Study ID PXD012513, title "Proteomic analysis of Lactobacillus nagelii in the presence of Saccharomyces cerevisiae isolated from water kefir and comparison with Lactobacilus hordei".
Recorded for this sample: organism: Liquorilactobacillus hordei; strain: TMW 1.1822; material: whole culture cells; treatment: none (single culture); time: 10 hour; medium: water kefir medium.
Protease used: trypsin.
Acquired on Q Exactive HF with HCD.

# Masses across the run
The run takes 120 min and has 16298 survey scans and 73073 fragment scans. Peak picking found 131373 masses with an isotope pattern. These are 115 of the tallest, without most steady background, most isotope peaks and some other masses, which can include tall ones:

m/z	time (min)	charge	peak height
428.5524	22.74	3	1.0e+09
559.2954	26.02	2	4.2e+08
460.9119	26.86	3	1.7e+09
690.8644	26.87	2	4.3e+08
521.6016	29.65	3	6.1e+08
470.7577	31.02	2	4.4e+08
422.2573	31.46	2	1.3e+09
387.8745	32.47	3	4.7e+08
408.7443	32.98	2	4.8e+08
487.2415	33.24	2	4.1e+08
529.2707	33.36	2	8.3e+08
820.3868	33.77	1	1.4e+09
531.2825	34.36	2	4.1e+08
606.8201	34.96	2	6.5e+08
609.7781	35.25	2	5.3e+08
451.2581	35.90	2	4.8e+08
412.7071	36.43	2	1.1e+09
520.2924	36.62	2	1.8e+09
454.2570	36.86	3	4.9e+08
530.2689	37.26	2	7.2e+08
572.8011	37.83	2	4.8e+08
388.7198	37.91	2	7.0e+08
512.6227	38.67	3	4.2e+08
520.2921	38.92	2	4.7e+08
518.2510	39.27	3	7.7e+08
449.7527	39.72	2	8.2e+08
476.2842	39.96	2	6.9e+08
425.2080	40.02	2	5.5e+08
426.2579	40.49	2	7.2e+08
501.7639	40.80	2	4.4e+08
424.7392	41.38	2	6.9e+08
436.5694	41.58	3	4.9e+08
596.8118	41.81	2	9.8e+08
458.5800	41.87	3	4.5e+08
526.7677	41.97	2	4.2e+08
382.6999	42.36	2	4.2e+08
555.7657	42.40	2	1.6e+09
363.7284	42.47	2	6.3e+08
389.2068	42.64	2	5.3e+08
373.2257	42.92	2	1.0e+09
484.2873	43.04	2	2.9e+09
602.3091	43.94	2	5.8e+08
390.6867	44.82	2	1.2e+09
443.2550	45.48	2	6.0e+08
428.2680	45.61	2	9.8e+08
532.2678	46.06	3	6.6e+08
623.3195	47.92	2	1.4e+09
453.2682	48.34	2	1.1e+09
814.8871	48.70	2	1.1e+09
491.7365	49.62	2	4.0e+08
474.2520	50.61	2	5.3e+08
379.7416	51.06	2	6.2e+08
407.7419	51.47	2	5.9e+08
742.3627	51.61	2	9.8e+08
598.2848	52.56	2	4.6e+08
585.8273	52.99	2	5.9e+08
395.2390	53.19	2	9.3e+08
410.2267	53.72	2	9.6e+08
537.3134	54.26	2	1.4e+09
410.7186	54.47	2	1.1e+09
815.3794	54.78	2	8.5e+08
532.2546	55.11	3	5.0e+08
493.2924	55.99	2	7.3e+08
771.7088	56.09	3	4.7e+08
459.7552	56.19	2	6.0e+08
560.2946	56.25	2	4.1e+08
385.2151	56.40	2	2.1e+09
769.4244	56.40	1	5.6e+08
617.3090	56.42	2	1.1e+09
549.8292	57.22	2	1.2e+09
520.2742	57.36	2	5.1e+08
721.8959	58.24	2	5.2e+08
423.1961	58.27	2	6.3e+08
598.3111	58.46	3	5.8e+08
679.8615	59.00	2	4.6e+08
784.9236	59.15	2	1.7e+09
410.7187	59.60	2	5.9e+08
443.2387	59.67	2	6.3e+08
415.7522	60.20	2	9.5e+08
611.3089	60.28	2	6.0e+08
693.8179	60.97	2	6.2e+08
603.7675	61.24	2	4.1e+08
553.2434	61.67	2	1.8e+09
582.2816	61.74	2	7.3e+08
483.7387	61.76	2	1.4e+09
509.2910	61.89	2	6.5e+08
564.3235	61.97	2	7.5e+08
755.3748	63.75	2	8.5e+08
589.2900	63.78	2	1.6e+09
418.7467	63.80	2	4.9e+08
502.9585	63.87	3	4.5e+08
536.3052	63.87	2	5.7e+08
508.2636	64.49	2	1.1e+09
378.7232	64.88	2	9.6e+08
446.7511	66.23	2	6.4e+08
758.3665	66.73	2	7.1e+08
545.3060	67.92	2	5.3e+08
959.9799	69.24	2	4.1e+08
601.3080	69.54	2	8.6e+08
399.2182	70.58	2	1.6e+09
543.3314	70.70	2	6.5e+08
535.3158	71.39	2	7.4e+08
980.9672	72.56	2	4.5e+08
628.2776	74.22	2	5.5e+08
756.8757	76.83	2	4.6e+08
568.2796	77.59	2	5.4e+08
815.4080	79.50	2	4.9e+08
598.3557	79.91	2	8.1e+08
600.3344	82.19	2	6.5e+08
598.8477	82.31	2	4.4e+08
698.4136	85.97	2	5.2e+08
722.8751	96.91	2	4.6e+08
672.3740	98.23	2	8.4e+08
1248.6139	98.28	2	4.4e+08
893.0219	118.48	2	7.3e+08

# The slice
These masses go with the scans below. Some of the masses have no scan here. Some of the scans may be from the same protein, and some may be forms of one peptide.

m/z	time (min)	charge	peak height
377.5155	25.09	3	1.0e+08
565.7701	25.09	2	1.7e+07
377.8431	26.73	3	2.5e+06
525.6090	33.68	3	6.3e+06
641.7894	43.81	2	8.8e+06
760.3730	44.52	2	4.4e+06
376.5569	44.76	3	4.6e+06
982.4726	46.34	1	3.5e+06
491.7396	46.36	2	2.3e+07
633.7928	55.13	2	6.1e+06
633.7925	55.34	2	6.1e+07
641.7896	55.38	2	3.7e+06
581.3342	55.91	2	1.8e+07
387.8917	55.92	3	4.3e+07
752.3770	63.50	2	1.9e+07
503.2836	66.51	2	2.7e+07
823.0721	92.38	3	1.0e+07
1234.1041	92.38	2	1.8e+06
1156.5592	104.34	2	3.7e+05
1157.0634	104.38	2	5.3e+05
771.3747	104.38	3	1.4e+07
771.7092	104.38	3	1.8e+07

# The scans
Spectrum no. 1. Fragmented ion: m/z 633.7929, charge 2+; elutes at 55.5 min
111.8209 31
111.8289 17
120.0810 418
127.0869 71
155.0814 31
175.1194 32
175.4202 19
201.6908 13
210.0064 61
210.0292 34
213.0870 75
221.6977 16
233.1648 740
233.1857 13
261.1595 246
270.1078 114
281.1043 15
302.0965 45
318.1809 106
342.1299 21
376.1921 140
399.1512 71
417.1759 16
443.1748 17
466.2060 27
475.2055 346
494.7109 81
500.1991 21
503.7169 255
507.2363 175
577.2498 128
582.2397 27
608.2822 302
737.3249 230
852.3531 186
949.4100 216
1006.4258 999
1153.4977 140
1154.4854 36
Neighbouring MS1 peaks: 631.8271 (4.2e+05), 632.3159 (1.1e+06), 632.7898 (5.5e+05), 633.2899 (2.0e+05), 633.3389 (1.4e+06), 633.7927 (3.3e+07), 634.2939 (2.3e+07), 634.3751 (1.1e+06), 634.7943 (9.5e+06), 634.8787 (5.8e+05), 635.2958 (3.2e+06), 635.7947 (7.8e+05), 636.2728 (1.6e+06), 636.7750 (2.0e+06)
Explained peaks: 1006.4258 -> y9 | 233.1648 -> a2 | 120.0810 -> F immonium | 475.2055 -> y8 2+ | 608.2822 -> y5 | 503.7169 -> y9 2+ | 261.1595 -> b2 | 737.3249 -> y6 | 949.4100 -> y8 | 852.3531 -> y7 | 507.2363 -> y4 | 376.1921 -> y3 | 1153.4977 -> y10 | 577.2498 -> y10 2+ | 270.1078 -> internal GPD | 318.1809 -> b3 | 494.7109 -> y9-H2O 2+ | 213.0870 -> internal PD | 127.0869 -> internal GP-CO | 399.1512 -> internal GPDE | 175.1194 -> y1 | 155.0814 -> internal GP | 342.1299 -> internal PDE | 443.1748 -> internal PDET | 417.1759 -> internal FGPD
Peptide: IFGPDETMSNR
Estimated confidence: moderate
Next best: LFGPDETMSNR (very low)
I/L variants: identical fragment masses.
Source protein: Probable phosphoketolase (BSQ49_05445, A0A3Q8CC37, Liquorilactobacillus hordei)

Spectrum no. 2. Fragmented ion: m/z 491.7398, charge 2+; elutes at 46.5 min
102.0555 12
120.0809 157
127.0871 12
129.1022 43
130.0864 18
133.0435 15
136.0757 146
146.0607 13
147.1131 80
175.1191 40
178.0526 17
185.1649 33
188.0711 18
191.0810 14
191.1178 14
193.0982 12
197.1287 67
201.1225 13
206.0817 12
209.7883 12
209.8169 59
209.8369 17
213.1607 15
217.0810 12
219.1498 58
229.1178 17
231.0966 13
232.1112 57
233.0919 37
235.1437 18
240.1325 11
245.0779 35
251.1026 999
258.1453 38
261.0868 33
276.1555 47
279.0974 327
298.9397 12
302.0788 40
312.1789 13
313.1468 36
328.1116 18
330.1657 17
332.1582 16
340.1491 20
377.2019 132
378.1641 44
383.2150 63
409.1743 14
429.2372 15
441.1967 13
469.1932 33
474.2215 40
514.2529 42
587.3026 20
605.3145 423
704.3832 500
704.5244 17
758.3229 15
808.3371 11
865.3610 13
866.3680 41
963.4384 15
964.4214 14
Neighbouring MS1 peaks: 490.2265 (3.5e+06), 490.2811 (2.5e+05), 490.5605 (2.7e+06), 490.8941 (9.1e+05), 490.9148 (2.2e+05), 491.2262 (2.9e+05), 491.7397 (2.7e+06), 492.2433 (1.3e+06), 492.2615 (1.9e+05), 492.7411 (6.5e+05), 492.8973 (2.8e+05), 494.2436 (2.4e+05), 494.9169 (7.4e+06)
Explained peaks: 251.1026 -> a2 | 704.3832 -> y6 | 605.3145 -> y5 | 279.0974 -> b2 | 136.0757 -> Y immonium | 377.2019 -> y3 | 147.1131 -> y1 | 276.1555 -> y2 | 378.1641 -> b3 | 129.1022 -> y1-H2O | 474.2215 -> y4-H2O | 258.1453 -> y2-H2O | 185.1649 -> internal VI-CO | 261.0868 -> b2-H2O | 587.3026 -> y5-H2O | 130.0864 -> y1-NH3 | 330.1657 -> internal IDT | 229.1178 -> internal ID | 213.1607 -> internal VI | 429.2372 -> internal VIDT | 201.1225 -> internal ID-CO | 231.0966 -> internal TE | 102.0555 -> E immonium | 217.0810 -> internal DT
Peptide: DYVIDTEK
Estimated confidence: very high
Source protein: Probable phosphoketolase (BSQ49_05445, A0A3Q8CC37, Liquorilactobacillus hordei)

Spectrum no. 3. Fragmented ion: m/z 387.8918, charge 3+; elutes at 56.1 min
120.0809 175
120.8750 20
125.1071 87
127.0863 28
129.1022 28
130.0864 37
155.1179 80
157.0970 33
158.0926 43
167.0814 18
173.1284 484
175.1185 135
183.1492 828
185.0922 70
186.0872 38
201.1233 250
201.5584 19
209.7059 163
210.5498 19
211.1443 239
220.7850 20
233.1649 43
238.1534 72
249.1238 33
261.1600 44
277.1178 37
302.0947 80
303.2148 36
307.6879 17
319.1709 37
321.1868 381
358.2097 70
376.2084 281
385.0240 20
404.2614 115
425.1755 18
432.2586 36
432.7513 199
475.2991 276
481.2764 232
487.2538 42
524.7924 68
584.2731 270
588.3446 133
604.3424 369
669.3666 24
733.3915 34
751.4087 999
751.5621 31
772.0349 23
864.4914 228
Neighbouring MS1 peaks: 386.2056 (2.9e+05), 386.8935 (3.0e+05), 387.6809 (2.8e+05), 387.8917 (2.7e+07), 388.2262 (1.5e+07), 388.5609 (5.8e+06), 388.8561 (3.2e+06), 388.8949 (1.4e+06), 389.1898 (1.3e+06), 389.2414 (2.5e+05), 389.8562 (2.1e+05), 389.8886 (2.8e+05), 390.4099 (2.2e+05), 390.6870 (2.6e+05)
Explained peaks: 751.4087 -> y6 | 183.1492 -> internal PI-CO | 173.1284 -> a2 | 321.1868 -> y8 3+ | 604.3424 -> y5 | 376.2084 -> y6 2+ | 475.2991 -> y4 | 201.1233 -> b2 | 211.1443 -> internal PI | 481.2764 -> y8 2+ | 864.4914 -> y7 | 432.7513 -> y7 2+ | 120.0809 -> F immonium | 175.1185 -> y1 | 404.2614 -> y3 | 238.1534 -> y4 2+ | 358.2097 -> internal PIF | 185.0922 -> internal SP | 524.7924 -> y9 2+ | 261.1600 -> internal IF | 158.0926 -> y1-NH3 | 233.1649 -> internal IF-CO | 487.2538 -> internal PIFE | 277.1178 -> internal FE | 303.2148 -> y2 | 249.1238 -> internal FE-CO | 157.0970 -> internal SP-CO | 669.3666 -> b6-H2O | 167.0814 -> internal SP-H2O
Peptide: LSPIFEATKR
Estimated confidence: very high
Source protein: Probable phosphoketolase (BSQ49_05445, A0A3Q8CC37, Liquorilactobacillus hordei)

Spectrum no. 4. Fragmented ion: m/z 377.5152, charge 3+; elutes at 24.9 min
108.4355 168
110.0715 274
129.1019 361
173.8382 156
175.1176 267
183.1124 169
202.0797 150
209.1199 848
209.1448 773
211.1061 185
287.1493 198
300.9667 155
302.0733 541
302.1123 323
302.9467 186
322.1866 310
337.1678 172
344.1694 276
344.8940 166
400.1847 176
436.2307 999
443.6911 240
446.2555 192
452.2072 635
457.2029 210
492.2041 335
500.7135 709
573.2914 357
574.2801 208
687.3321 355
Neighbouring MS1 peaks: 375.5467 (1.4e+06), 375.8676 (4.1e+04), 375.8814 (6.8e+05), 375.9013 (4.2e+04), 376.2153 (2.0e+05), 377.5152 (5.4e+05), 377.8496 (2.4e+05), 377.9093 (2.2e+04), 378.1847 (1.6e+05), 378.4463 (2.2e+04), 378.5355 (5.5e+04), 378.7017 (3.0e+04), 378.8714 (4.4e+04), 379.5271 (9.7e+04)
Explained peaks: 436.2307 -> y3 | 500.7135 -> y8-NH3 2+ | 452.2072 -> y7 2+ | 573.2914 -> y4 | 687.3321 -> y5 | 322.1866 -> y2 | 344.1694 -> y5 2+ | 110.0715 -> H immonium | 175.1176 -> y1 | 443.6911 -> y7-NH3 2+ | 287.1493 -> y4 2+ | 211.1061 -> b2-NH3
Peptide: LNSENHNFR
Estimated confidence: very high
Source protein: Probable phosphoketolase (BSQ49_05445, A0A3Q8CC37, Liquorilactobacillus hordei)

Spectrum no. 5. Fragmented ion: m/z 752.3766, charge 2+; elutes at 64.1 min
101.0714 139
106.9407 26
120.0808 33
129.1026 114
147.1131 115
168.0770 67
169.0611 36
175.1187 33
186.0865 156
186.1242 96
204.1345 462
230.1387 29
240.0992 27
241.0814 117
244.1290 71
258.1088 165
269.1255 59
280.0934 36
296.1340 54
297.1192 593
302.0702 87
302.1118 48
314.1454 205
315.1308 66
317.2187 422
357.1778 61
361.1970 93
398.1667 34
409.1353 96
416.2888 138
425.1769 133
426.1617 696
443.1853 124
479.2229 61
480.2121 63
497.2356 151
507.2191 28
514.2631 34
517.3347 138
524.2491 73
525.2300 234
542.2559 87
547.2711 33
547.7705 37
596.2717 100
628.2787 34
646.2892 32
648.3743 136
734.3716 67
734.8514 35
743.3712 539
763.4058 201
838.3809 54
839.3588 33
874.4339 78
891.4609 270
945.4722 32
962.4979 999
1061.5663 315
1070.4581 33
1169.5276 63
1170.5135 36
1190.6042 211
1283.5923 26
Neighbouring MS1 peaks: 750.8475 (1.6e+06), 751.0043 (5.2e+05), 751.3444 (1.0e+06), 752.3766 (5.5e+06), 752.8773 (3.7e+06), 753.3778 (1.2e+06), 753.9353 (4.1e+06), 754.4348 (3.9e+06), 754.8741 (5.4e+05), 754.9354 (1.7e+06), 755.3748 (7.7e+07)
Explained peaks: 962.4979 -> y9 | 426.1617 -> b4-NH3 | 297.1192 -> b3-NH3 | 743.3712 -> p-H2O 2+ | 204.1345 -> y2 | 317.2187 -> y3 | 1061.5663 -> y10 | 891.4609 -> y8 | 525.2300 -> b5-NH3 | 1190.6042 -> y11 | 314.1454 -> b3 | 763.4058 -> y7 | 258.1088 -> internal QE | 186.0865 -> b2 | 101.0714 -> a1 | 517.3347 -> y5 | 416.2888 -> y4 | 648.3743 -> y6 | 425.1769 -> b4-H2O | 443.1853 -> b4 | 147.1131 -> y1 | 129.1026 -> y1-H2O | 596.2717 -> b6-NH3 | 186.1242 -> y2-H2O | 542.2559 -> b5 | 874.4339 -> y8-NH3 | 524.2491 -> b5-H2O | 168.0770 -> b2-H2O | 315.1308 -> internal GQE | 1169.5276 -> b11-H2O | 357.1778 -> internal QEV | 296.1340 -> b3-H2O | 1170.5135 -> b11-NH3 | 169.0611 -> b2-NH3 | 514.2631 -> a5 | 1070.4581 -> b10-H2O | 839.3588 -> b8-NH3 | 945.4722 -> y9-NH3 | 240.0992 -> internal QE-H2O | 1283.5923 -> b12-NH3
Peptide: QGQEVAQDMTVLGK
Estimated confidence: very high
Source protein: Probable phosphoketolase (BSQ49_05445, A0A3Q8CC37, Liquorilactobacillus hordei)

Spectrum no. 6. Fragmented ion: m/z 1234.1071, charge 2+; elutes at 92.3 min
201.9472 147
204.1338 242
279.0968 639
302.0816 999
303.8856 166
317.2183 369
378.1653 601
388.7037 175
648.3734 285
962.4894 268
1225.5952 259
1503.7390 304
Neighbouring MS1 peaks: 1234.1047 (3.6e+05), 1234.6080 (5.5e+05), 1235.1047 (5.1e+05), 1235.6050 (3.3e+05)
Relative to scan 5, this peptide measures about 963.46 Da heavier. The peaks in common include that scan's y2, y3, y6 and y9.
Explained peaks: 279.0968 -> b2 | 378.1653 -> b3 | 317.2183 -> y3 | 1503.7390 -> y14 | 648.3734 -> y6 | 962.4894 -> y9 | 1225.5952 -> p-NH3 2+ | 204.1338 -> y2
Peptide: DYVIDTEKQGQEVAQDMTVLGK
Estimated confidence: high
Source protein: Probable phosphoketolase (BSQ49_05445, A0A3Q8CC37, Liquorilactobacillus hordei)

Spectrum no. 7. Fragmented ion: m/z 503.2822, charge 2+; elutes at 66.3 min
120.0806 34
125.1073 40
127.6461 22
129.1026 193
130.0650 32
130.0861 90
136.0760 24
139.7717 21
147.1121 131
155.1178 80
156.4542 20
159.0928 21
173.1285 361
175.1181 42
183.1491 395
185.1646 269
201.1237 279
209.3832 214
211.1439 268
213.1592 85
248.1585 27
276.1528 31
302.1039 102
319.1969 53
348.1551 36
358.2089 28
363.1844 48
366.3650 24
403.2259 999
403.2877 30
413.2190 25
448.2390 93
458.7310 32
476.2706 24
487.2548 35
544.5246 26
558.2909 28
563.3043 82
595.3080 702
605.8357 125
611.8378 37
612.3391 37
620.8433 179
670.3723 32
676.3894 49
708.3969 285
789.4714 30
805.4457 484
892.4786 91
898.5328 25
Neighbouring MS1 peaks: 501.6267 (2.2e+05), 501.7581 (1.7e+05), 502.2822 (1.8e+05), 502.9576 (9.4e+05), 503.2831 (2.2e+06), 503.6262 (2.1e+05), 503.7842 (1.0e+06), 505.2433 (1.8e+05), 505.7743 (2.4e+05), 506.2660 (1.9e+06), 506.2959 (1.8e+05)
Relative to scan 3, this peptide measures about 156.10 Da lighter. The peaks in common include scan 3's b2. Shifted by that mass: scan 3's y2 to 147.1121 (y1 here), y3 to 248.1585 (y2 here), y4 to 319.1969 (y3 here), y5 to 448.2390 (y4 here), y6 to 595.3080 (y5 here).
Explained peaks: 403.2259 -> y7 2+ | 595.3080 -> y5 | 805.4457 -> y7 | 183.1491 -> internal PI-CO | 173.1285 -> a2 | 708.3969 -> y6 | 201.1237 -> b2 | 211.1439 -> internal PI | 129.1026 -> y1-H2O | 147.1121 -> y1 | 448.2390 -> y4 | 892.4786 -> y8 | 130.0861 -> y1-NH3 | 319.1969 -> y3 | 348.1551 -> internal FEA | 487.2548 -> internal PIFE | 120.0806 -> F immonium | 558.2909 -> internal PIFEA | 248.1585 -> y2
Peptide: LSPIFEATK
Estimated confidence: very high
Source protein: Probable phosphoketolase (BSQ49_05445, A0A3Q8CC37, Liquorilactobacillus hordei)

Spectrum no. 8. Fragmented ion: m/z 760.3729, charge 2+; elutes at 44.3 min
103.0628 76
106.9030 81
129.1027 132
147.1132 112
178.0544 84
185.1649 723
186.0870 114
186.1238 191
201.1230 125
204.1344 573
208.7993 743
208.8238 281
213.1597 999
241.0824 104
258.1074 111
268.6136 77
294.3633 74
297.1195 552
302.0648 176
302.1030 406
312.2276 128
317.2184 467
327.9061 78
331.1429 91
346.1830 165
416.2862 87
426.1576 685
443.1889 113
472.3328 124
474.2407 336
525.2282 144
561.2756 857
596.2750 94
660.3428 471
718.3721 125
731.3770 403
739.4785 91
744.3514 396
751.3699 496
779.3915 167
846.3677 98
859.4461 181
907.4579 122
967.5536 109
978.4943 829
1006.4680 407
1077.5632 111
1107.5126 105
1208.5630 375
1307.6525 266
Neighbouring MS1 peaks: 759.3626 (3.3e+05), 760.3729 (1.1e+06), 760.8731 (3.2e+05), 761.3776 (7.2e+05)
Relative to scan 5, this peptide measures about 15.99 Da heavier. The peaks in common include that scan's b2, b4, y1, y2, y3 and y4. Shifted by that mass: scan 5's y7 to 779.3915, y8 to 907.4579, y9 to 978.4943, y10 to 1077.5632.
Explained peaks: 978.4943 -> y9 | 426.1576 -> b4-NH3 | 204.1344 -> y2 | 297.1195 -> b3-NH3 | 751.3699 -> p-H2O 2+ | 317.2184 -> y3 | 186.1238 -> y2-H2O | 779.3915 -> y7 | 525.2282 -> b5-NH3 | 129.1027 -> y1-H2O | 907.4579 -> y8 | 186.0870 -> b2 | 443.1889 -> b4 | 147.1132 -> y1 | 1077.5632 -> y10 | 416.2862 -> y4
Peptide: QGQEVAQDM(+15.99)TVLGK
Estimated confidence: very high
Source protein: Probable phosphoketolase (BSQ49_05445, A0A3Q8CC37, Liquorilactobacillus hordei)
Likely also present: VIVTTM(+15.99)QAVSGAGNR, 2+, precursor 760.40. Ions: 213.1597 -> b2 | 312.2276 -> b3 | 346.1830 -> y3 | 474.2407 -> y5 | 561.2756 -> y6 | 660.3428 -> y7 | 731.3770 -> y8 | 1006.4680 -> y10 | 1208.5630 -> y12

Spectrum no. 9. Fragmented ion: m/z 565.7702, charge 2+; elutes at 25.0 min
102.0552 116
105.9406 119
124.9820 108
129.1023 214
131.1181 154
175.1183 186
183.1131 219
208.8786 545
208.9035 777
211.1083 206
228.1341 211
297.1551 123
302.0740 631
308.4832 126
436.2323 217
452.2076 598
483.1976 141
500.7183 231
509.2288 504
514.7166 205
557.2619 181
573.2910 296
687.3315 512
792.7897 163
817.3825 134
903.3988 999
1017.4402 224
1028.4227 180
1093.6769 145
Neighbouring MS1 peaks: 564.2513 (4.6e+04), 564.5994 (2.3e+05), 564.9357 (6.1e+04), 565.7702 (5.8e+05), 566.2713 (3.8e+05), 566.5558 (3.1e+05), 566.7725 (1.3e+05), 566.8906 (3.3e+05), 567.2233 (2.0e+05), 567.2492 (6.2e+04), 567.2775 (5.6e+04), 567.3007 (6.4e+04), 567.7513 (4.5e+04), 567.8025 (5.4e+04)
The same neutral mass as scan 4, at another charge and at about the same time. The peaks in common include scan 4's y1, y3, y4, y5 and y7 2+.
Explained peaks: 903.3988 -> y7 | 452.2076 -> y7 2+ | 687.3315 -> y5 | 509.2288 -> y8 2+ | 573.2910 -> y4 | 500.7183 -> y8-NH3 2+ | 1017.4402 -> y8 | 436.2323 -> y3 | 228.1341 -> b2 | 211.1083 -> b2-NH3 | 175.1183 -> y1 | 557.2619 -> p-NH3 2+ | 297.1551 -> b3-H2O | 102.0552 -> E immonium
Peptide: LNSENHNFR
Estimated confidence: very high
Source protein: Probable phosphoketolase (BSQ49_05445, A0A3Q8CC37, Liquorilactobacillus hordei)

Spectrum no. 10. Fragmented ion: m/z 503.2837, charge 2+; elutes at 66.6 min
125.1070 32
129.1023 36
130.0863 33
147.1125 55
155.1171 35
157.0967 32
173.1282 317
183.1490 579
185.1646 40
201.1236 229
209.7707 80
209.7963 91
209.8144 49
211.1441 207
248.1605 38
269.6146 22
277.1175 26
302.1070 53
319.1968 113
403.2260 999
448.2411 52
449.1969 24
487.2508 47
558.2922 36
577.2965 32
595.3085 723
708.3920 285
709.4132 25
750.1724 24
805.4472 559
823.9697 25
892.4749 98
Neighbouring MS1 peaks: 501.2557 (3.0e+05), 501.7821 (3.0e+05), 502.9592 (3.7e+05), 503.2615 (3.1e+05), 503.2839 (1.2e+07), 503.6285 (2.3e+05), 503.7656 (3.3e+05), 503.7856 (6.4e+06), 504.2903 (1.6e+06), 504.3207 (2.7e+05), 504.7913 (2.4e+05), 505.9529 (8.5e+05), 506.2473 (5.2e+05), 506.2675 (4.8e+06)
Same precursor as scan 7 and at about the same time. Recurring here: that scan's y2, y3, y4, y5, y6, y7, y7 2+ and y8.
Explained peaks: 403.2260 -> y7 2+ | 595.3085 -> y5 | 183.1490 -> internal PI-CO | 805.4472 -> y7 | 173.1282 -> a2 | 708.3920 -> y6 | 201.1236 -> b2 | 211.1441 -> internal PI | 319.1968 -> y3 | 892.4749 -> y8 | 147.1125 -> y1 | 448.2411 -> y4 | 248.1605 -> y2 | 129.1023 -> y1-H2O | 558.2922 -> internal PIFEA | 130.0863 -> y1-NH3 | 577.2965 -> y5-H2O | 277.1175 -> internal FE
Peptide: LSPIFEATK
Estimated confidence: very high
Source protein: Probable phosphoketolase (BSQ49_05445, A0A3Q8CC37, Liquorilactobacillus hordei)

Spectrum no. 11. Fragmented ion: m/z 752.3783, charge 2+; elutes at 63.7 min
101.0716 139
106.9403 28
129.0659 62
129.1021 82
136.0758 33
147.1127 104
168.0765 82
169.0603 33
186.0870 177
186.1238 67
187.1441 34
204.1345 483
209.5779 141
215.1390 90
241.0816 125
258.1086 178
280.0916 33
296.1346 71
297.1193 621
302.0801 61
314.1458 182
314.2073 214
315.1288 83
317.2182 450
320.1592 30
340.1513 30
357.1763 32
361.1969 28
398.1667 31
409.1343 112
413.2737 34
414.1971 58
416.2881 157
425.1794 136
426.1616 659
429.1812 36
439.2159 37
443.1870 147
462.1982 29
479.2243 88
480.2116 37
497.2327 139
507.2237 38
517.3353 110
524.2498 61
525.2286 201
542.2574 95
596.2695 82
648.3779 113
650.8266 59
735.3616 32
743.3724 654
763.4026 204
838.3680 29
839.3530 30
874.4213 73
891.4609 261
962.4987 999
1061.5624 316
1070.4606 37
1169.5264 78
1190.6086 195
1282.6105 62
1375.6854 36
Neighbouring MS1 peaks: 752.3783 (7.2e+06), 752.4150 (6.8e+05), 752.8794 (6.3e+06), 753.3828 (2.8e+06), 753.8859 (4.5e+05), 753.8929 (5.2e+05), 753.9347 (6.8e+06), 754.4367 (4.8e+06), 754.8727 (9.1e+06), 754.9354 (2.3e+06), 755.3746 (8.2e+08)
The same precursor as scan 5 and at about the same time. Shared peaks include scan 5's y4, y5, y6, y7, y8, y9, y10 and y11.
Explained peaks: 962.4987 -> y9 | 426.1616 -> b4-NH3 | 743.3724 -> p-H2O 2+ | 297.1193 -> b3-NH3 | 204.1345 -> y2 | 317.2182 -> y3 | 1061.5624 -> y10 | 891.4609 -> y8 | 314.2073 -> internal TVL | 763.4026 -> y7 | 525.2286 -> b5-NH3 | 1190.6086 -> y11 | 314.1458 -> b3 | 258.1086 -> internal QE | 186.0870 -> b2 | 416.2881 -> y4 | 443.1870 -> b4 | 101.0716 -> a1 | 425.1794 -> b4-H2O | 648.3779 -> y6 | 517.3353 -> y5 | 147.1127 -> y1 | 542.2574 -> b5 | 315.1288 -> internal GQE | 168.0765 -> b2-H2O | 596.2695 -> b6-NH3 | 129.1021 -> y1-H2O | 1169.5264 -> b11-H2O | 296.1346 -> b3-H2O | 186.1238 -> y2-H2O | 1282.6105 -> b12-H2O | 524.2498 -> b5-H2O | 650.8266 -> y12-H2O 2+ | 414.1971 -> internal GQEV | 1070.4606 -> b10-H2O | 1375.6854 -> y13 | 169.0603 -> b2-NH3 | 357.1763 -> internal QEV | 839.3530 -> b8-NH3 | 838.3680 -> b8-H2O
Peptide: QGQEVAQDMTVLGK
Estimated confidence: very high
Source protein: Probable phosphoketolase (BSQ49_05445, A0A3Q8CC37, Liquorilactobacillus hordei)

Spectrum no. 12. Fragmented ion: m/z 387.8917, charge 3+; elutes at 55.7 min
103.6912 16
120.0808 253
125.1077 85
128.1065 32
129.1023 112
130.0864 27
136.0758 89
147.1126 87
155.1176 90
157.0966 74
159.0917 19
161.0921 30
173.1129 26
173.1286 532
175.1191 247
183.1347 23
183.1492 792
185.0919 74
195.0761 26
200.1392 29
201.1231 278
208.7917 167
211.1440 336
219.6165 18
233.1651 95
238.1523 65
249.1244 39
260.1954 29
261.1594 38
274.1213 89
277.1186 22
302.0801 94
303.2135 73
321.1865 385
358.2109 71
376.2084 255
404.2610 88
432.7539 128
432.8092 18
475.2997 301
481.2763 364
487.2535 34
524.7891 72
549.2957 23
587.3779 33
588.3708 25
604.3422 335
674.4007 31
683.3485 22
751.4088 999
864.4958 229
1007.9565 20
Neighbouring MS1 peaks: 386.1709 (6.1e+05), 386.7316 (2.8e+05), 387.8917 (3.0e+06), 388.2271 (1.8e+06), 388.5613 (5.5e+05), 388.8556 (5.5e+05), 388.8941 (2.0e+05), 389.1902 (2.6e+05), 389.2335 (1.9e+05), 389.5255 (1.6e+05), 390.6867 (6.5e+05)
The same precursor as scan 3 and at about the same time. The peaks in common include that scan's y5, y6, y6 2+, y7, y7 2+, y8 2+, y8 3+ and y9 2+.
Explained peaks: 751.4088 -> y6 | 183.1492 -> internal PI-CO | 173.1286 -> a2 | 321.1865 -> y8 3+ | 481.2763 -> y8 2+ | 211.1440 -> internal PI | 604.3422 -> y5 | 475.2997 -> y4 | 201.1231 -> b2 | 376.2084 -> y6 2+ | 120.0808 -> F immonium | 175.1191 -> y1 | 864.4958 -> y7 | 432.7539 -> y7 2+ | 233.1651 -> internal IF-CO | 404.2610 -> y3 | 185.0919 -> internal SP | 157.0966 -> internal SP-CO | 303.2135 -> y2 | 524.7891 -> y9 2+ | 358.2109 -> internal PIF | 238.1523 -> y4 2+ | 249.1244 -> internal FE-CO | 261.1594 -> internal IF | 487.2535 -> internal PIFE | 277.1186 -> internal FE
Peptide: LSPIFEATKR
Estimated confidence: very high
Source protein: Probable phosphoketolase (BSQ49_05445, A0A3Q8CC37, Liquorilactobacillus hordei)

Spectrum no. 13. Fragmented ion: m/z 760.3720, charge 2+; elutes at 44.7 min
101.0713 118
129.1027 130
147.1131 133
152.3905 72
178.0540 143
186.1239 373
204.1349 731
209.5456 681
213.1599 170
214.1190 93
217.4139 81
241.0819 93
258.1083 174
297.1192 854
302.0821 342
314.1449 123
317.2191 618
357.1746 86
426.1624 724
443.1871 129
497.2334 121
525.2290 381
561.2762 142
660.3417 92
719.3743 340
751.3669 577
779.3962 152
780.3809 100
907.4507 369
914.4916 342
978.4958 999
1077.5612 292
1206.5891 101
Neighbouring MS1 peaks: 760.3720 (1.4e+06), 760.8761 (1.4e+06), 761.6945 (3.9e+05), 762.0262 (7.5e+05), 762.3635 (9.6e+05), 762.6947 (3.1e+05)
Same precursor as scan 8 and at about the same time. The peaks in common include scan 8's b4, y1, y2, y3, y7, y8, y9 and y10.
Explained peaks: 978.4958 -> y9 | 297.1192 -> b3-NH3 | 204.1349 -> y2 | 426.1624 -> b4-NH3 | 317.2191 -> y3 | 751.3669 -> p-H2O 2+ | 525.2290 -> b5-NH3 | 186.1239 -> y2-H2O | 907.4507 -> y8 | 914.4916 -> y9-CH4SO | 1077.5612 -> y10 | 258.1083 -> internal QE | 213.1599 -> internal VL | 779.3962 -> y7 | 147.1131 -> y1 | 129.1027 -> y1-H2O | 443.1871 -> b4 | 314.1449 -> b3 | 101.0713 -> a1 | 1206.5891 -> y11 | 357.1746 -> internal QEV
Peptide: QGQEVAQDM(+15.99)TVLGK
Estimated confidence: very high
Source protein: Probable phosphoketolase (BSQ49_05445, A0A3Q8CC37, Liquorilactobacillus hordei)

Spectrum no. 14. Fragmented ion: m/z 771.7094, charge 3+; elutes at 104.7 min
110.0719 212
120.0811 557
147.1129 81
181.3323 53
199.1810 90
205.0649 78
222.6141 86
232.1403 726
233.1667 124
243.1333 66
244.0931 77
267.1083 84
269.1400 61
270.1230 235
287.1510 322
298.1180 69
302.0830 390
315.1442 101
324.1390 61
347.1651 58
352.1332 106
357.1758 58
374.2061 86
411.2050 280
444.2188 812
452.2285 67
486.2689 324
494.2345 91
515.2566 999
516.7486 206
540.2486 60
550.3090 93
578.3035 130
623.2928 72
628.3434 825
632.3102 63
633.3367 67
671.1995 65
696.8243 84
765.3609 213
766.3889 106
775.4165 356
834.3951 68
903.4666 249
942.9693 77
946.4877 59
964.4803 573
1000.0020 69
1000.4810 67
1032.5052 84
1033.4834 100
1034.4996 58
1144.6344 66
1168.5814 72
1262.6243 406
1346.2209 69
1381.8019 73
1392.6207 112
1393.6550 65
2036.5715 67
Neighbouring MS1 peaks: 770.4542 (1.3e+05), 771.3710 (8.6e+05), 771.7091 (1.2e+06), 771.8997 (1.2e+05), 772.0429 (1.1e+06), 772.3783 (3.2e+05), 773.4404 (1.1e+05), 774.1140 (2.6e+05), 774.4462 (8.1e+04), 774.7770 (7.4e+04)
Explained peaks: 515.2566 -> y5 | 628.3434 -> y6 | 444.2188 -> y4 | 232.1403 -> y2 | 120.0811 -> F immonium | 1262.6243 -> y11 | 775.4165 -> y7 | 287.1510 -> a2 | 411.2050 -> b3-NH3 | 903.4666 -> y8 | 765.3609 -> p-H2O 3+ | 110.0719 -> H immonium | 516.7486 -> b8-H2O 2+ | 1392.6207 -> b11-NH3 | 766.3889 -> b6-H2O | 315.1442 -> b2 | 1033.4834 -> b8-NH3 | 494.2345 -> internal ENIH | 222.6141 -> y4 2+ | 696.8243 -> b11-NH3 2+ | 267.1083 -> internal HE | 1032.5052 -> b8-H2O | 244.0931 -> internal EN | 623.2928 -> y11-NH3 2+ | 298.1180 -> b2-NH3 | 452.2285 -> b7-H2O 2+ | 1000.4810 -> y9-H2O | 243.1333 -> internal LE | 540.2486 -> b4-NH3 | 347.1651 -> y3 | 357.1758 -> internal LEN
Peptide: QWLENIHEPFDQFLAPDGR as its M+1 isotope
Estimated confidence: very high
Source protein: Probable phosphoketolase (BSQ49_05445, A0A3Q8CC37, Liquorilactobacillus hordei)

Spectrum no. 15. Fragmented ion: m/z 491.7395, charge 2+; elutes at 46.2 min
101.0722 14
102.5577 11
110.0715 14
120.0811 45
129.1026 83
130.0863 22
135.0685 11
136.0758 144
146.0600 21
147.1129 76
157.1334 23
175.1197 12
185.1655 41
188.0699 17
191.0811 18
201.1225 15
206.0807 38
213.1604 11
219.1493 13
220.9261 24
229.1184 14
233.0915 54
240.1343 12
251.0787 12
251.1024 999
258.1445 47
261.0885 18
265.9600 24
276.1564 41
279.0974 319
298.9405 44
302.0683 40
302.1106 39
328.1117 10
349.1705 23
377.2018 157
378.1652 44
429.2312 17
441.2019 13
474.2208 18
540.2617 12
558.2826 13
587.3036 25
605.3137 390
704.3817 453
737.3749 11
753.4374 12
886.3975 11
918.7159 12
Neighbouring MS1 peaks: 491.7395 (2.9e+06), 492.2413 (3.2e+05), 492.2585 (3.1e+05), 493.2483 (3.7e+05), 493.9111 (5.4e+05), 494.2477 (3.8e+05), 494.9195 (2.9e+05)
Same precursor as scan 2 and at about the same time. Shared peaks include scan 2's b2, b3, y1, y2, y3, y5 and y6.
Explained peaks: 251.1024 -> a2 | 704.3817 -> y6 | 605.3137 -> y5 | 279.0974 -> b2 | 377.2018 -> y3 | 136.0758 -> Y immonium | 129.1026 -> y1-H2O | 147.1129 -> y1 | 258.1445 -> y2-H2O | 378.1652 -> b3 | 185.1655 -> internal VI-CO | 276.1564 -> y2 | 587.3036 -> y5-H2O | 130.0863 -> y1-NH3 | 261.0885 -> b2-H2O | 474.2208 -> y4-H2O | 429.2312 -> internal VIDT | 201.1225 -> internal ID-CO | 229.1184 -> internal ID | 213.1604 -> internal VI
Peptide: DYVIDTEK
Estimated confidence: very high
Source protein: Probable phosphoketolase (BSQ49_05445, A0A3Q8CC37, Liquorilactobacillus hordei)

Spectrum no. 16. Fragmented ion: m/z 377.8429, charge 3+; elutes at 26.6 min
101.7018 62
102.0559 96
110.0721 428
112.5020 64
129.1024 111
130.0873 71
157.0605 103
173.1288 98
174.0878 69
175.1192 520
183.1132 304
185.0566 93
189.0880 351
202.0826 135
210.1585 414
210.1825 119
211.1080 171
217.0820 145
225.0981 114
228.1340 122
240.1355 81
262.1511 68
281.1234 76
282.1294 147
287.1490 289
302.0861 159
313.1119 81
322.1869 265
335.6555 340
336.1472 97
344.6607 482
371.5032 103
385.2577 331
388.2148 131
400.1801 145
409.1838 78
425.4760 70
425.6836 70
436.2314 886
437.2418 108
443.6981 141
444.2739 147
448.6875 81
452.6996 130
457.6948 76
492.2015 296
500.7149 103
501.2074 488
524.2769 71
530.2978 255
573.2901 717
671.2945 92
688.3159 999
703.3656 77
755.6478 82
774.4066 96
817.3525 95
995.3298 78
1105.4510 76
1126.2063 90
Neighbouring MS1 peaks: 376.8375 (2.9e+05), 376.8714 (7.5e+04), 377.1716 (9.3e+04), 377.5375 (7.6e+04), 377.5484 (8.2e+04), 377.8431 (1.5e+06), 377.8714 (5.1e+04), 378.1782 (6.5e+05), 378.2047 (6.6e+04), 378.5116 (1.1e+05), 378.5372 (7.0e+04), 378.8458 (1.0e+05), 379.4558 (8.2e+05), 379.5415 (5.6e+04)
Relative to scan 9, this peptide measures about 0.98 Da heavier. The peaks in common include scan 9's b2, y1, y3 and y4. Shifted by that mass, divided by the ion's charge: that scan's y5 to 688.3159, y7 2+ to 452.6996.
Explained peaks: 688.3159 -> y5 | 436.2314 -> y3 | 573.2901 -> y4 | 175.1192 -> y1 | 501.2074 -> y8-NH3 2+ | 344.6607 -> y5 2+ | 110.0721 -> H immonium | 189.0880 -> internal SE-CO | 287.1490 -> y4 2+ | 322.1869 -> y2 | 211.1080 -> b2-NH3 | 217.0820 -> internal SE | 400.1801 -> y6-H2O 2+ | 443.6981 -> y7-H2O 2+ | 202.0826 -> internal NS | 452.6996 -> y7 2+ | 228.1340 -> b2 | 500.7149 -> y8-H2O 2+ | 336.1472 -> y5-NH3 2+ | 102.0559 -> E immonium | 817.3525 -> y6 | 671.2945 -> y5-NH3 | 409.1838 -> y6 2+ | 174.0878 -> internal NS-CO
Peptide: LNSEN(+0.98)HNFR
Estimated confidence: very high
Source protein: Probable phosphoketolase (BSQ49_05445, A0A3Q8CC37, Liquorilactobacillus hordei)

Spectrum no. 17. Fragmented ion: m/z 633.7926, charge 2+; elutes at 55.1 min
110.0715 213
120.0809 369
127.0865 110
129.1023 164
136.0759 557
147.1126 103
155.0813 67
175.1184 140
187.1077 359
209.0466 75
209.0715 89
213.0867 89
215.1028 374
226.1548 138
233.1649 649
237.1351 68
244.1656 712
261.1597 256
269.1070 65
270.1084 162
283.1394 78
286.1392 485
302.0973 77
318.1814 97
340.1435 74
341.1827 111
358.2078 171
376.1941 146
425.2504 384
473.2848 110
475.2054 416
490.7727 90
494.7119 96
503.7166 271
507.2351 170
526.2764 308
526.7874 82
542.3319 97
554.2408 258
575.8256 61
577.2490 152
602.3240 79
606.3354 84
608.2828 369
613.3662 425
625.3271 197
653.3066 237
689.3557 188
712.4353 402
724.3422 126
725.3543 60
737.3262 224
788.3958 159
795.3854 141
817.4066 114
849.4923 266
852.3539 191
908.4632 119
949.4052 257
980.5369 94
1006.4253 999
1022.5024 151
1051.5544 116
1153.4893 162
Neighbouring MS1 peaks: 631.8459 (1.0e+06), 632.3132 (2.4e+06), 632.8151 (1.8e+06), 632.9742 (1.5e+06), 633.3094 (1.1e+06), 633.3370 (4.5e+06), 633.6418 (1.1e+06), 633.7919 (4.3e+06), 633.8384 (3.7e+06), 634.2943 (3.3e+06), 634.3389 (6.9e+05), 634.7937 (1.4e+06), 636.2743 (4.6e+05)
Explained peaks: 1006.4253 -> y9 | 233.1649 -> a2 | 475.2054 -> y8 2+ | 608.2828 -> y5 | 120.0809 -> F immonium | 503.7166 -> y9 2+ | 949.4052 -> y8 | 261.1597 -> b2 | 737.3262 -> y6 | 852.3539 -> y7 | 507.2351 -> y4 | 1153.4893 -> y10 | 270.1084 -> internal GPD | 577.2490 -> y10 2+ | 376.1941 -> y3 | 175.1184 -> y1 | 318.1814 -> b3 | 494.7119 -> y9-H2O 2+
Peptide: IFGPDETMSNR
Estimated confidence: moderate
Next best: LFGPDETMSNR (very low)
I/L variants: identical fragment masses.
Source protein: Probable phosphoketolase (BSQ49_05445, A0A3Q8CC37, Liquorilactobacillus hordei)
Likely also present: DVAMHVAAINPK, 2+, precursor 633.34. Ions: 147.1126 -> y1 | 215.1028 -> b2 | 244.1656 -> y2 | 286.1392 -> b3 | 358.2078 -> y3 | 542.3319 -> y5 | 554.2408 -> b5 | 613.3662 -> y6 | 653.3066 -> b6 | 712.4353 -> y7 | 724.3422 -> b7 | 795.3854 -> b8 | 849.4923 -> y8 | 908.4632 -> b9 | 980.5369 -> y9 | 1022.5024 -> b10

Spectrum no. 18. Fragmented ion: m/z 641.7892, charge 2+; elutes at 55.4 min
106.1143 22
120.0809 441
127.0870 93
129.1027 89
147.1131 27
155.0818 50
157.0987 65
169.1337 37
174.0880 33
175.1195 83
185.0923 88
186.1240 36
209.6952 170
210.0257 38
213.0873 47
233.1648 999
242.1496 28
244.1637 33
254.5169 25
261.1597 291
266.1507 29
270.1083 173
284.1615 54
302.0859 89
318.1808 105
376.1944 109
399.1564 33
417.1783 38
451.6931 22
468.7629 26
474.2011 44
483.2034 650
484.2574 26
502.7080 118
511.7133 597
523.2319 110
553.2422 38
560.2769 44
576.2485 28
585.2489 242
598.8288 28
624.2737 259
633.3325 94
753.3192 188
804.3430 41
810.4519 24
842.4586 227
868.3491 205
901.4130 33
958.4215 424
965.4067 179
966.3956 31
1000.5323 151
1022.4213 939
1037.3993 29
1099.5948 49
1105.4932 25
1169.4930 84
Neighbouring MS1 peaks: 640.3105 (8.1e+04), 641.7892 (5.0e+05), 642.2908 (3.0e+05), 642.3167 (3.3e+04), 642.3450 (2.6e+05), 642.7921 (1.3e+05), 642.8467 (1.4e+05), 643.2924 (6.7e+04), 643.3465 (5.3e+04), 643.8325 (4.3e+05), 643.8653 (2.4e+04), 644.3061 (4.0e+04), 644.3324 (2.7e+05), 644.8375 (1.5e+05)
Explained peaks: 233.1648 -> a2 | 1022.4213 -> y9 | 483.2034 -> y8 2+ | 511.7133 -> y9 2+ | 120.0809 -> F immonium | 958.4215 -> y9-CH4SO | 261.1597 -> b2 | 624.2737 -> y5 | 585.2489 -> y10 2+ | 868.3491 -> y7 | 753.3192 -> y6 | 965.4067 -> y8 | 270.1083 -> internal GPD | 502.7080 -> y9-H2O 2+ | 523.2319 -> y4 | 376.1944 -> y3 | 318.1808 -> b3 | 127.0870 -> internal GP-CO | 185.0923 -> internal PD-CO | 1169.4930 -> y10 | 175.1195 -> y1 | 155.0818 -> internal GP | 213.0873 -> internal PD | 474.2011 -> y8-H2O 2+ | 560.2769 -> y5-CH4SO | 417.1783 -> internal FGPD | 576.2485 -> y10-H2O 2+ | 1105.4932 -> y10-CH4SO
Peptide: IFGPDETM(+15.99)SNR
Estimated confidence: moderate
Next best: LFGPDETM(+15.99)SNR (very low)
I/L variants: identical fragment masses.
Source protein: Probable phosphoketolase (BSQ49_05445, A0A3Q8CC37, Liquorilactobacillus hordei)

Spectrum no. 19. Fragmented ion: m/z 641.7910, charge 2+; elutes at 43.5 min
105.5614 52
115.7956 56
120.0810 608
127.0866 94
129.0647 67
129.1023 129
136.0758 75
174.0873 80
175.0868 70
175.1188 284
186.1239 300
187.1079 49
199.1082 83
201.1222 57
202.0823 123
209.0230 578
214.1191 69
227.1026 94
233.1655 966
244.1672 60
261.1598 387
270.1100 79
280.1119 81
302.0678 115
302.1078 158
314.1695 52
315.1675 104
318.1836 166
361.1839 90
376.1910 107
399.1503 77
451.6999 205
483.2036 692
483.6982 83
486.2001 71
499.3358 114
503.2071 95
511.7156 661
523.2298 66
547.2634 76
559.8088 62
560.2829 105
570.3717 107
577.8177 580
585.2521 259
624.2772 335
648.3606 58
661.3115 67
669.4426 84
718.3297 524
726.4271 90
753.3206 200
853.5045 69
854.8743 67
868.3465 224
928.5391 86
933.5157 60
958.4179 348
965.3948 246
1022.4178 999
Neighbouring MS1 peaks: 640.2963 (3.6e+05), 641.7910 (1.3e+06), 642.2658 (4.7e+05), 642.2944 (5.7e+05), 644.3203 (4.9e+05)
Explained peaks: 1022.4178 -> y9 | 233.1655 -> a2 | 483.2036 -> y8 2+ | 511.7156 -> y9 2+ | 120.0810 -> F immonium | 261.1598 -> b2 | 958.4179 -> y9-CH4SO | 624.2772 -> y5 | 175.1188 -> y1 | 585.2521 -> y10 2+ | 965.3948 -> y8 | 868.3465 -> y7 | 753.3206 -> y6 | 318.1836 -> b3 | 202.0823 -> internal SN | 376.1910 -> y3 | 560.2829 -> y5-CH4SO | 174.0873 -> internal SN-CO | 270.1100 -> internal GPD | 399.1503 -> internal GPDE | 523.2298 -> y4
Peptide: IFGPDETM(+15.99)SNR
Estimated confidence: moderate
Next best: LFGPDETM(+15.99)SNR (very low)
I/L variants: identical fragment masses.
Source protein: Probable phosphoketolase (BSQ49_05445, A0A3Q8CC37, Liquorilactobacillus hordei)

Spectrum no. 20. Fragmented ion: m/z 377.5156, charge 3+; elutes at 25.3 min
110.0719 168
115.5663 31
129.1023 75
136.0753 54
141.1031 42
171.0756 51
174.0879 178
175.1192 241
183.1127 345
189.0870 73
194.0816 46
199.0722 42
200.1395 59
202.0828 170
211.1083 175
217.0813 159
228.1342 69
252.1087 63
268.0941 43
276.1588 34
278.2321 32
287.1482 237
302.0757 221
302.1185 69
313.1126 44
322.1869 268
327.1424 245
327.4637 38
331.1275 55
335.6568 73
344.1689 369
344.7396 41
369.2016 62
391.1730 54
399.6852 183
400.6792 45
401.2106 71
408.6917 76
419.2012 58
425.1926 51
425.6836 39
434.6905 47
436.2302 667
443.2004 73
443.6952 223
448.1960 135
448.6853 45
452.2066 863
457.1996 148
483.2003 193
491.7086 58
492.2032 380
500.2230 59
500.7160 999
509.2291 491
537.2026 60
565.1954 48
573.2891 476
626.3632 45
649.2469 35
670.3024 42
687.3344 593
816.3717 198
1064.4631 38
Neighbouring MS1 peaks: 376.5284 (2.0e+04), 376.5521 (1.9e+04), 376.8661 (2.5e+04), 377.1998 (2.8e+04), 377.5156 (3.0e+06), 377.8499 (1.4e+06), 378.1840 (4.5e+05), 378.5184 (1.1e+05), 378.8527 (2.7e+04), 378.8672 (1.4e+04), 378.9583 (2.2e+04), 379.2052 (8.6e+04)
Same neutral mass as scan 9, at another charge and at about the same time. The peaks in common include scan 9's b2, y1, y3, y4, y5, y7 2+ and y8 2+.
Explained peaks: 500.7160 -> y8-NH3 2+ | 452.2066 -> y7 2+ | 436.2302 -> y3 | 687.3344 -> y5 | 509.2291 -> y8 2+ | 573.2891 -> y4 | 344.1689 -> y5 2+ | 322.1869 -> y2 | 175.1192 -> y1 | 287.1482 -> y4 2+ | 443.6952 -> y7-NH3 2+ | 816.3717 -> y6 | 399.6852 -> y6-H2O 2+ | 174.0879 -> internal NS-CO | 211.1083 -> b2-NH3 | 202.0828 -> internal NS | 110.0719 -> H immonium | 217.0813 -> internal SE | 408.6917 -> y6 2+ | 443.2004 -> y7-H2O 2+ | 335.6568 -> y5-NH3 2+ | 189.0870 -> internal SE-CO | 228.1342 -> b2 | 252.1087 -> internal NH | 200.1395 -> a2 | 500.2230 -> y8-H2O 2+ | 419.2012 -> y3-NH3 | 331.1275 -> internal NSE | 313.1126 -> internal NSE-H2O | 199.0722 -> internal SE-H2O | 670.3024 -> y5-NH3
Peptide: LNSENHNFR
Estimated confidence: very high
Source protein: Probable phosphoketolase (BSQ49_05445, A0A3Q8CC37, Liquorilactobacillus hordei)

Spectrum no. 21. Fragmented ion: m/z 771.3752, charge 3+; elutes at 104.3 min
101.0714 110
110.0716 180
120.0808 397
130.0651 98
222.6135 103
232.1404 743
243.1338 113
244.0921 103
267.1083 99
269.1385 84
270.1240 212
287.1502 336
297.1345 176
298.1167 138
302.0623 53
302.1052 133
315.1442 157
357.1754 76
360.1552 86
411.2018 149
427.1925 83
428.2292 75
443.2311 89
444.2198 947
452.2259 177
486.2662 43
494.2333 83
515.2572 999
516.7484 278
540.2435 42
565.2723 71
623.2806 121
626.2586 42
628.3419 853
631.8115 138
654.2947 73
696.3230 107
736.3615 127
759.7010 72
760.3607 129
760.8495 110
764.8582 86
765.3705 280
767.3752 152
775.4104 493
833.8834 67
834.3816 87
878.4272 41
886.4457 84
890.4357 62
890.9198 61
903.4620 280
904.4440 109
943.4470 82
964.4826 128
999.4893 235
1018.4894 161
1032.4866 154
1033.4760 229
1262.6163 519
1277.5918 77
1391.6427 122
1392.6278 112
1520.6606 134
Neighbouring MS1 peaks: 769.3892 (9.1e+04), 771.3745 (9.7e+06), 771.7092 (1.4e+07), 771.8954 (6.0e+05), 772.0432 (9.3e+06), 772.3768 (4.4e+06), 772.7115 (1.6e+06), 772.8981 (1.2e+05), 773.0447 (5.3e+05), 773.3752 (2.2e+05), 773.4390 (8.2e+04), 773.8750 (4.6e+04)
Explained peaks: 515.2572 -> y5 | 444.2198 -> y4 | 628.3419 -> y6 | 232.1404 -> y2 | 1262.6163 -> y11 | 775.4104 -> y7 | 120.0808 -> F immonium | 287.1502 -> a2 | 903.4620 -> y8 | 765.3705 -> p-H2O 3+ | 516.7484 -> b8-H2O 2+ | 999.4893 -> y17 2+ | 1033.4760 -> b8-NH3 | 110.0716 -> H immonium | 452.2259 -> b7-H2O 2+ | 297.1345 -> b2-H2O | 1018.4894 -> y9 | 315.1442 -> b2 | 1032.4866 -> b8-H2O | 767.3752 -> b6-NH3 | 411.2018 -> b3-NH3 | 631.8115 -> y11 2+ | 298.1167 -> b2-NH3 | 243.1338 -> internal LE | 1392.6278 -> b11-NH3 | 101.0714 -> a1 | 760.8495 -> b12-NH3 2+ | 222.6135 -> y4 2+ | 244.0921 -> internal EN | 267.1083 -> internal HE | 443.2311 -> y8-H2O 2+ | 834.3816 -> b13-NH3 2+ | 360.1552 -> internal PFD | 764.8582 -> y13 2+ | 886.4457 -> y8-NH3 | 427.1925 -> y4-NH3 | 494.2333 -> internal ENIH | 1277.5918 -> b10-NH3 | 357.1754 -> internal LEN | 428.2292 -> b3 | 654.2947 -> b5-NH3 | 565.2723 -> b9-H2O 2+ | 833.8834 -> b13-H2O 2+ | 890.4357 -> b14-H2O 2+ | 890.9198 -> b14-NH3 2+ | 540.2435 -> b4-NH3 | 878.4272 -> y15 2+
Peptide: QWLENIHEPFDQFLAPDGR
Estimated confidence: very high
Source protein: Probable phosphoketolase (BSQ49_05445, A0A3Q8CC37, Liquorilactobacillus hordei)

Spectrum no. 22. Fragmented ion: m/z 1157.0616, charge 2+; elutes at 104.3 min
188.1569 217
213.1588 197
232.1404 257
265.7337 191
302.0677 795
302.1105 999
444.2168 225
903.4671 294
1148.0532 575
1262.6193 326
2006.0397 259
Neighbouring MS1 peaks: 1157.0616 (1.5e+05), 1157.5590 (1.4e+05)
Explained peaks: 1148.0532 -> p-NH3 2+ | 1262.6193 -> y11 | 903.4671 -> y8 | 232.1404 -> y2 | 444.2168 -> y4
Peptide: QWLENIHEPFDQFLAPDGR as its M+1 isotope
Estimated confidence: low
Source protein: Probable phosphoketolase (BSQ49_05445, A0A3Q8CC37, Liquorilactobacillus hordei), if the peptide is right

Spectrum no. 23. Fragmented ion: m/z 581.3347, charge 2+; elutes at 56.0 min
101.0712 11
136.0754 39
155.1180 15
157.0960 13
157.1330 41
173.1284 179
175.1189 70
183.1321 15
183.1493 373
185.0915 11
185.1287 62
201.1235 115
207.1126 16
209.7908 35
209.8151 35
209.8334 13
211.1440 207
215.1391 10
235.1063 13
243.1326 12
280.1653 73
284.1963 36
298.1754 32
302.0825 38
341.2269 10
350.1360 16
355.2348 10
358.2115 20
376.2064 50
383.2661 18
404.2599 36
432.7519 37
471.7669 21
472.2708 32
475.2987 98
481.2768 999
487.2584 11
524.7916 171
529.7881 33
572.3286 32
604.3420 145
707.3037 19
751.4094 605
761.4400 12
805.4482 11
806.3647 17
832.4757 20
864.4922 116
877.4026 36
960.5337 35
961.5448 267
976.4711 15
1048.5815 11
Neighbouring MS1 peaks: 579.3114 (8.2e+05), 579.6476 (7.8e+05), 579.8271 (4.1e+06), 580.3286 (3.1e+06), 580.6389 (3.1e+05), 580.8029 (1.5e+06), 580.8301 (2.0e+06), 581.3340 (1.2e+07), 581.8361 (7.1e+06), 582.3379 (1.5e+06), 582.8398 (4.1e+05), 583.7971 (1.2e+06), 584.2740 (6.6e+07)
Same neutral mass as scan 3, in a different charge state and at about the same time. Recurring here: that scan's y4, y5, y6, y6 2+, y7, y7 2+, y8 2+ and y9 2+.
Explained peaks: 481.2768 -> y8 2+ | 751.4094 -> y6 | 183.1493 -> internal PI-CO | 961.5448 -> y8 | 211.1440 -> internal PI | 173.1284 -> a2 | 524.7916 -> y9 2+ | 604.3420 -> y5 | 864.4922 -> y7 | 201.1235 -> b2 | 475.2987 -> y4 | 280.1653 -> b3-H2O | 175.1189 -> y1 | 376.2064 -> y6 2+ | 432.7519 -> y7 2+ | 404.2599 -> y3 | 472.2708 -> y8-H2O 2+ | 572.3286 -> p-H2O 2+ | 298.1754 -> b3 | 358.2115 -> internal PIF | 157.0960 -> internal SP-CO | 487.2584 -> internal PIFE | 1048.5815 -> y9 | 185.0915 -> internal SP
Peptide: LSPIFEATKR
Estimated confidence: very high
Source protein: Probable phosphoketolase (BSQ49_05445, A0A3Q8CC37, Liquorilactobacillus hordei)
Likely also present: ALVAVEGDMQK, 2+, precursor 580.80. Ions: 185.1287 -> b2 | 284.1963 -> b3 | 355.2348 -> b4 | 707.3037 -> y6 | 877.4026 -> y8 | 976.4711 -> y9

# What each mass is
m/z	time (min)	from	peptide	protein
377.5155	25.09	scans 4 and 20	LNSENHNFR	Probable phosphoketolase (A0A3Q8CC37)
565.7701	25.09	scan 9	LNSENHNFR	Probable phosphoketolase (A0A3Q8CC37)
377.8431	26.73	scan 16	LNSEN(+0.98)HNFR	Probable phosphoketolase (A0A3Q8CC37)
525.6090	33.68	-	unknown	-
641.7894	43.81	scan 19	IFGPDETM(+15.99)SNR (I or L uncertain)	Probable phosphoketolase (A0A3Q8CC37)
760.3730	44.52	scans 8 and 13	QGQEVAQDM(+15.99)TVLGK	Probable phosphoketolase (A0A3Q8CC37)
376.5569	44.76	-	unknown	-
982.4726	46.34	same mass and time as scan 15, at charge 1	DYVIDTEK	Probable phosphoketolase (A0A3Q8CC37)
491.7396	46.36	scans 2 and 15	DYVIDTEK	Probable phosphoketolase (A0A3Q8CC37)
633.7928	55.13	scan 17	IFGPDETMSNR (I or L uncertain)	Probable phosphoketolase (A0A3Q8CC37)
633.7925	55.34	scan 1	IFGPDETMSNR (I or L uncertain)	Probable phosphoketolase (A0A3Q8CC37)
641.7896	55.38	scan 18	IFGPDETM(+15.99)SNR (I or L uncertain)	Probable phosphoketolase (A0A3Q8CC37)
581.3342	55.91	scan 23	LSPIFEATKR	Probable phosphoketolase (A0A3Q8CC37)
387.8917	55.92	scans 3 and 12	LSPIFEATKR	Probable phosphoketolase (A0A3Q8CC37)
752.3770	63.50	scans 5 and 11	QGQEVAQDMTVLGK	Probable phosphoketolase (A0A3Q8CC37)
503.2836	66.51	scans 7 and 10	LSPIFEATK	Probable phosphoketolase (A0A3Q8CC37)
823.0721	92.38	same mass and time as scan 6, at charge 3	DYVIDTEKQGQEVAQDMTVLGK	Probable phosphoketolase (A0A3Q8CC37)
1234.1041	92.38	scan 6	DYVIDTEKQGQEVAQDMTVLGK	Probable phosphoketolase (A0A3Q8CC37)
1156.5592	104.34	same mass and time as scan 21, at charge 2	QWLENIHEPFDQFLAPDGR	Probable phosphoketolase (A0A3Q8CC37)
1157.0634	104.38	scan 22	QWLENIHEPFDQFLAPDGR as its M+1 isotope (uncertain)	Probable phosphoketolase (A0A3Q8CC37), if the peptide is right
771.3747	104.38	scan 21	QWLENIHEPFDQFLAPDGR	Probable phosphoketolase (A0A3Q8CC37)
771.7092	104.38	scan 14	QWLENIHEPFDQFLAPDGR as its M+1 isotope	Probable phosphoketolase (A0A3Q8CC37)

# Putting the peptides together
- Scans 1, 2, 3, 4, 5, 6, 7, 8, 9, 10, 11, 12, 13, 14, 15, 16, 17, 18, 19, 20, 21 and 23: 8 peptides of Probable phosphoketolase (BSQ49_05445, A0A3Q8CC37, Liquorilactobacillus hordei). These scans cover residues 379-400 and 408-456 of its 789 residues. Scan 22 may belong here too.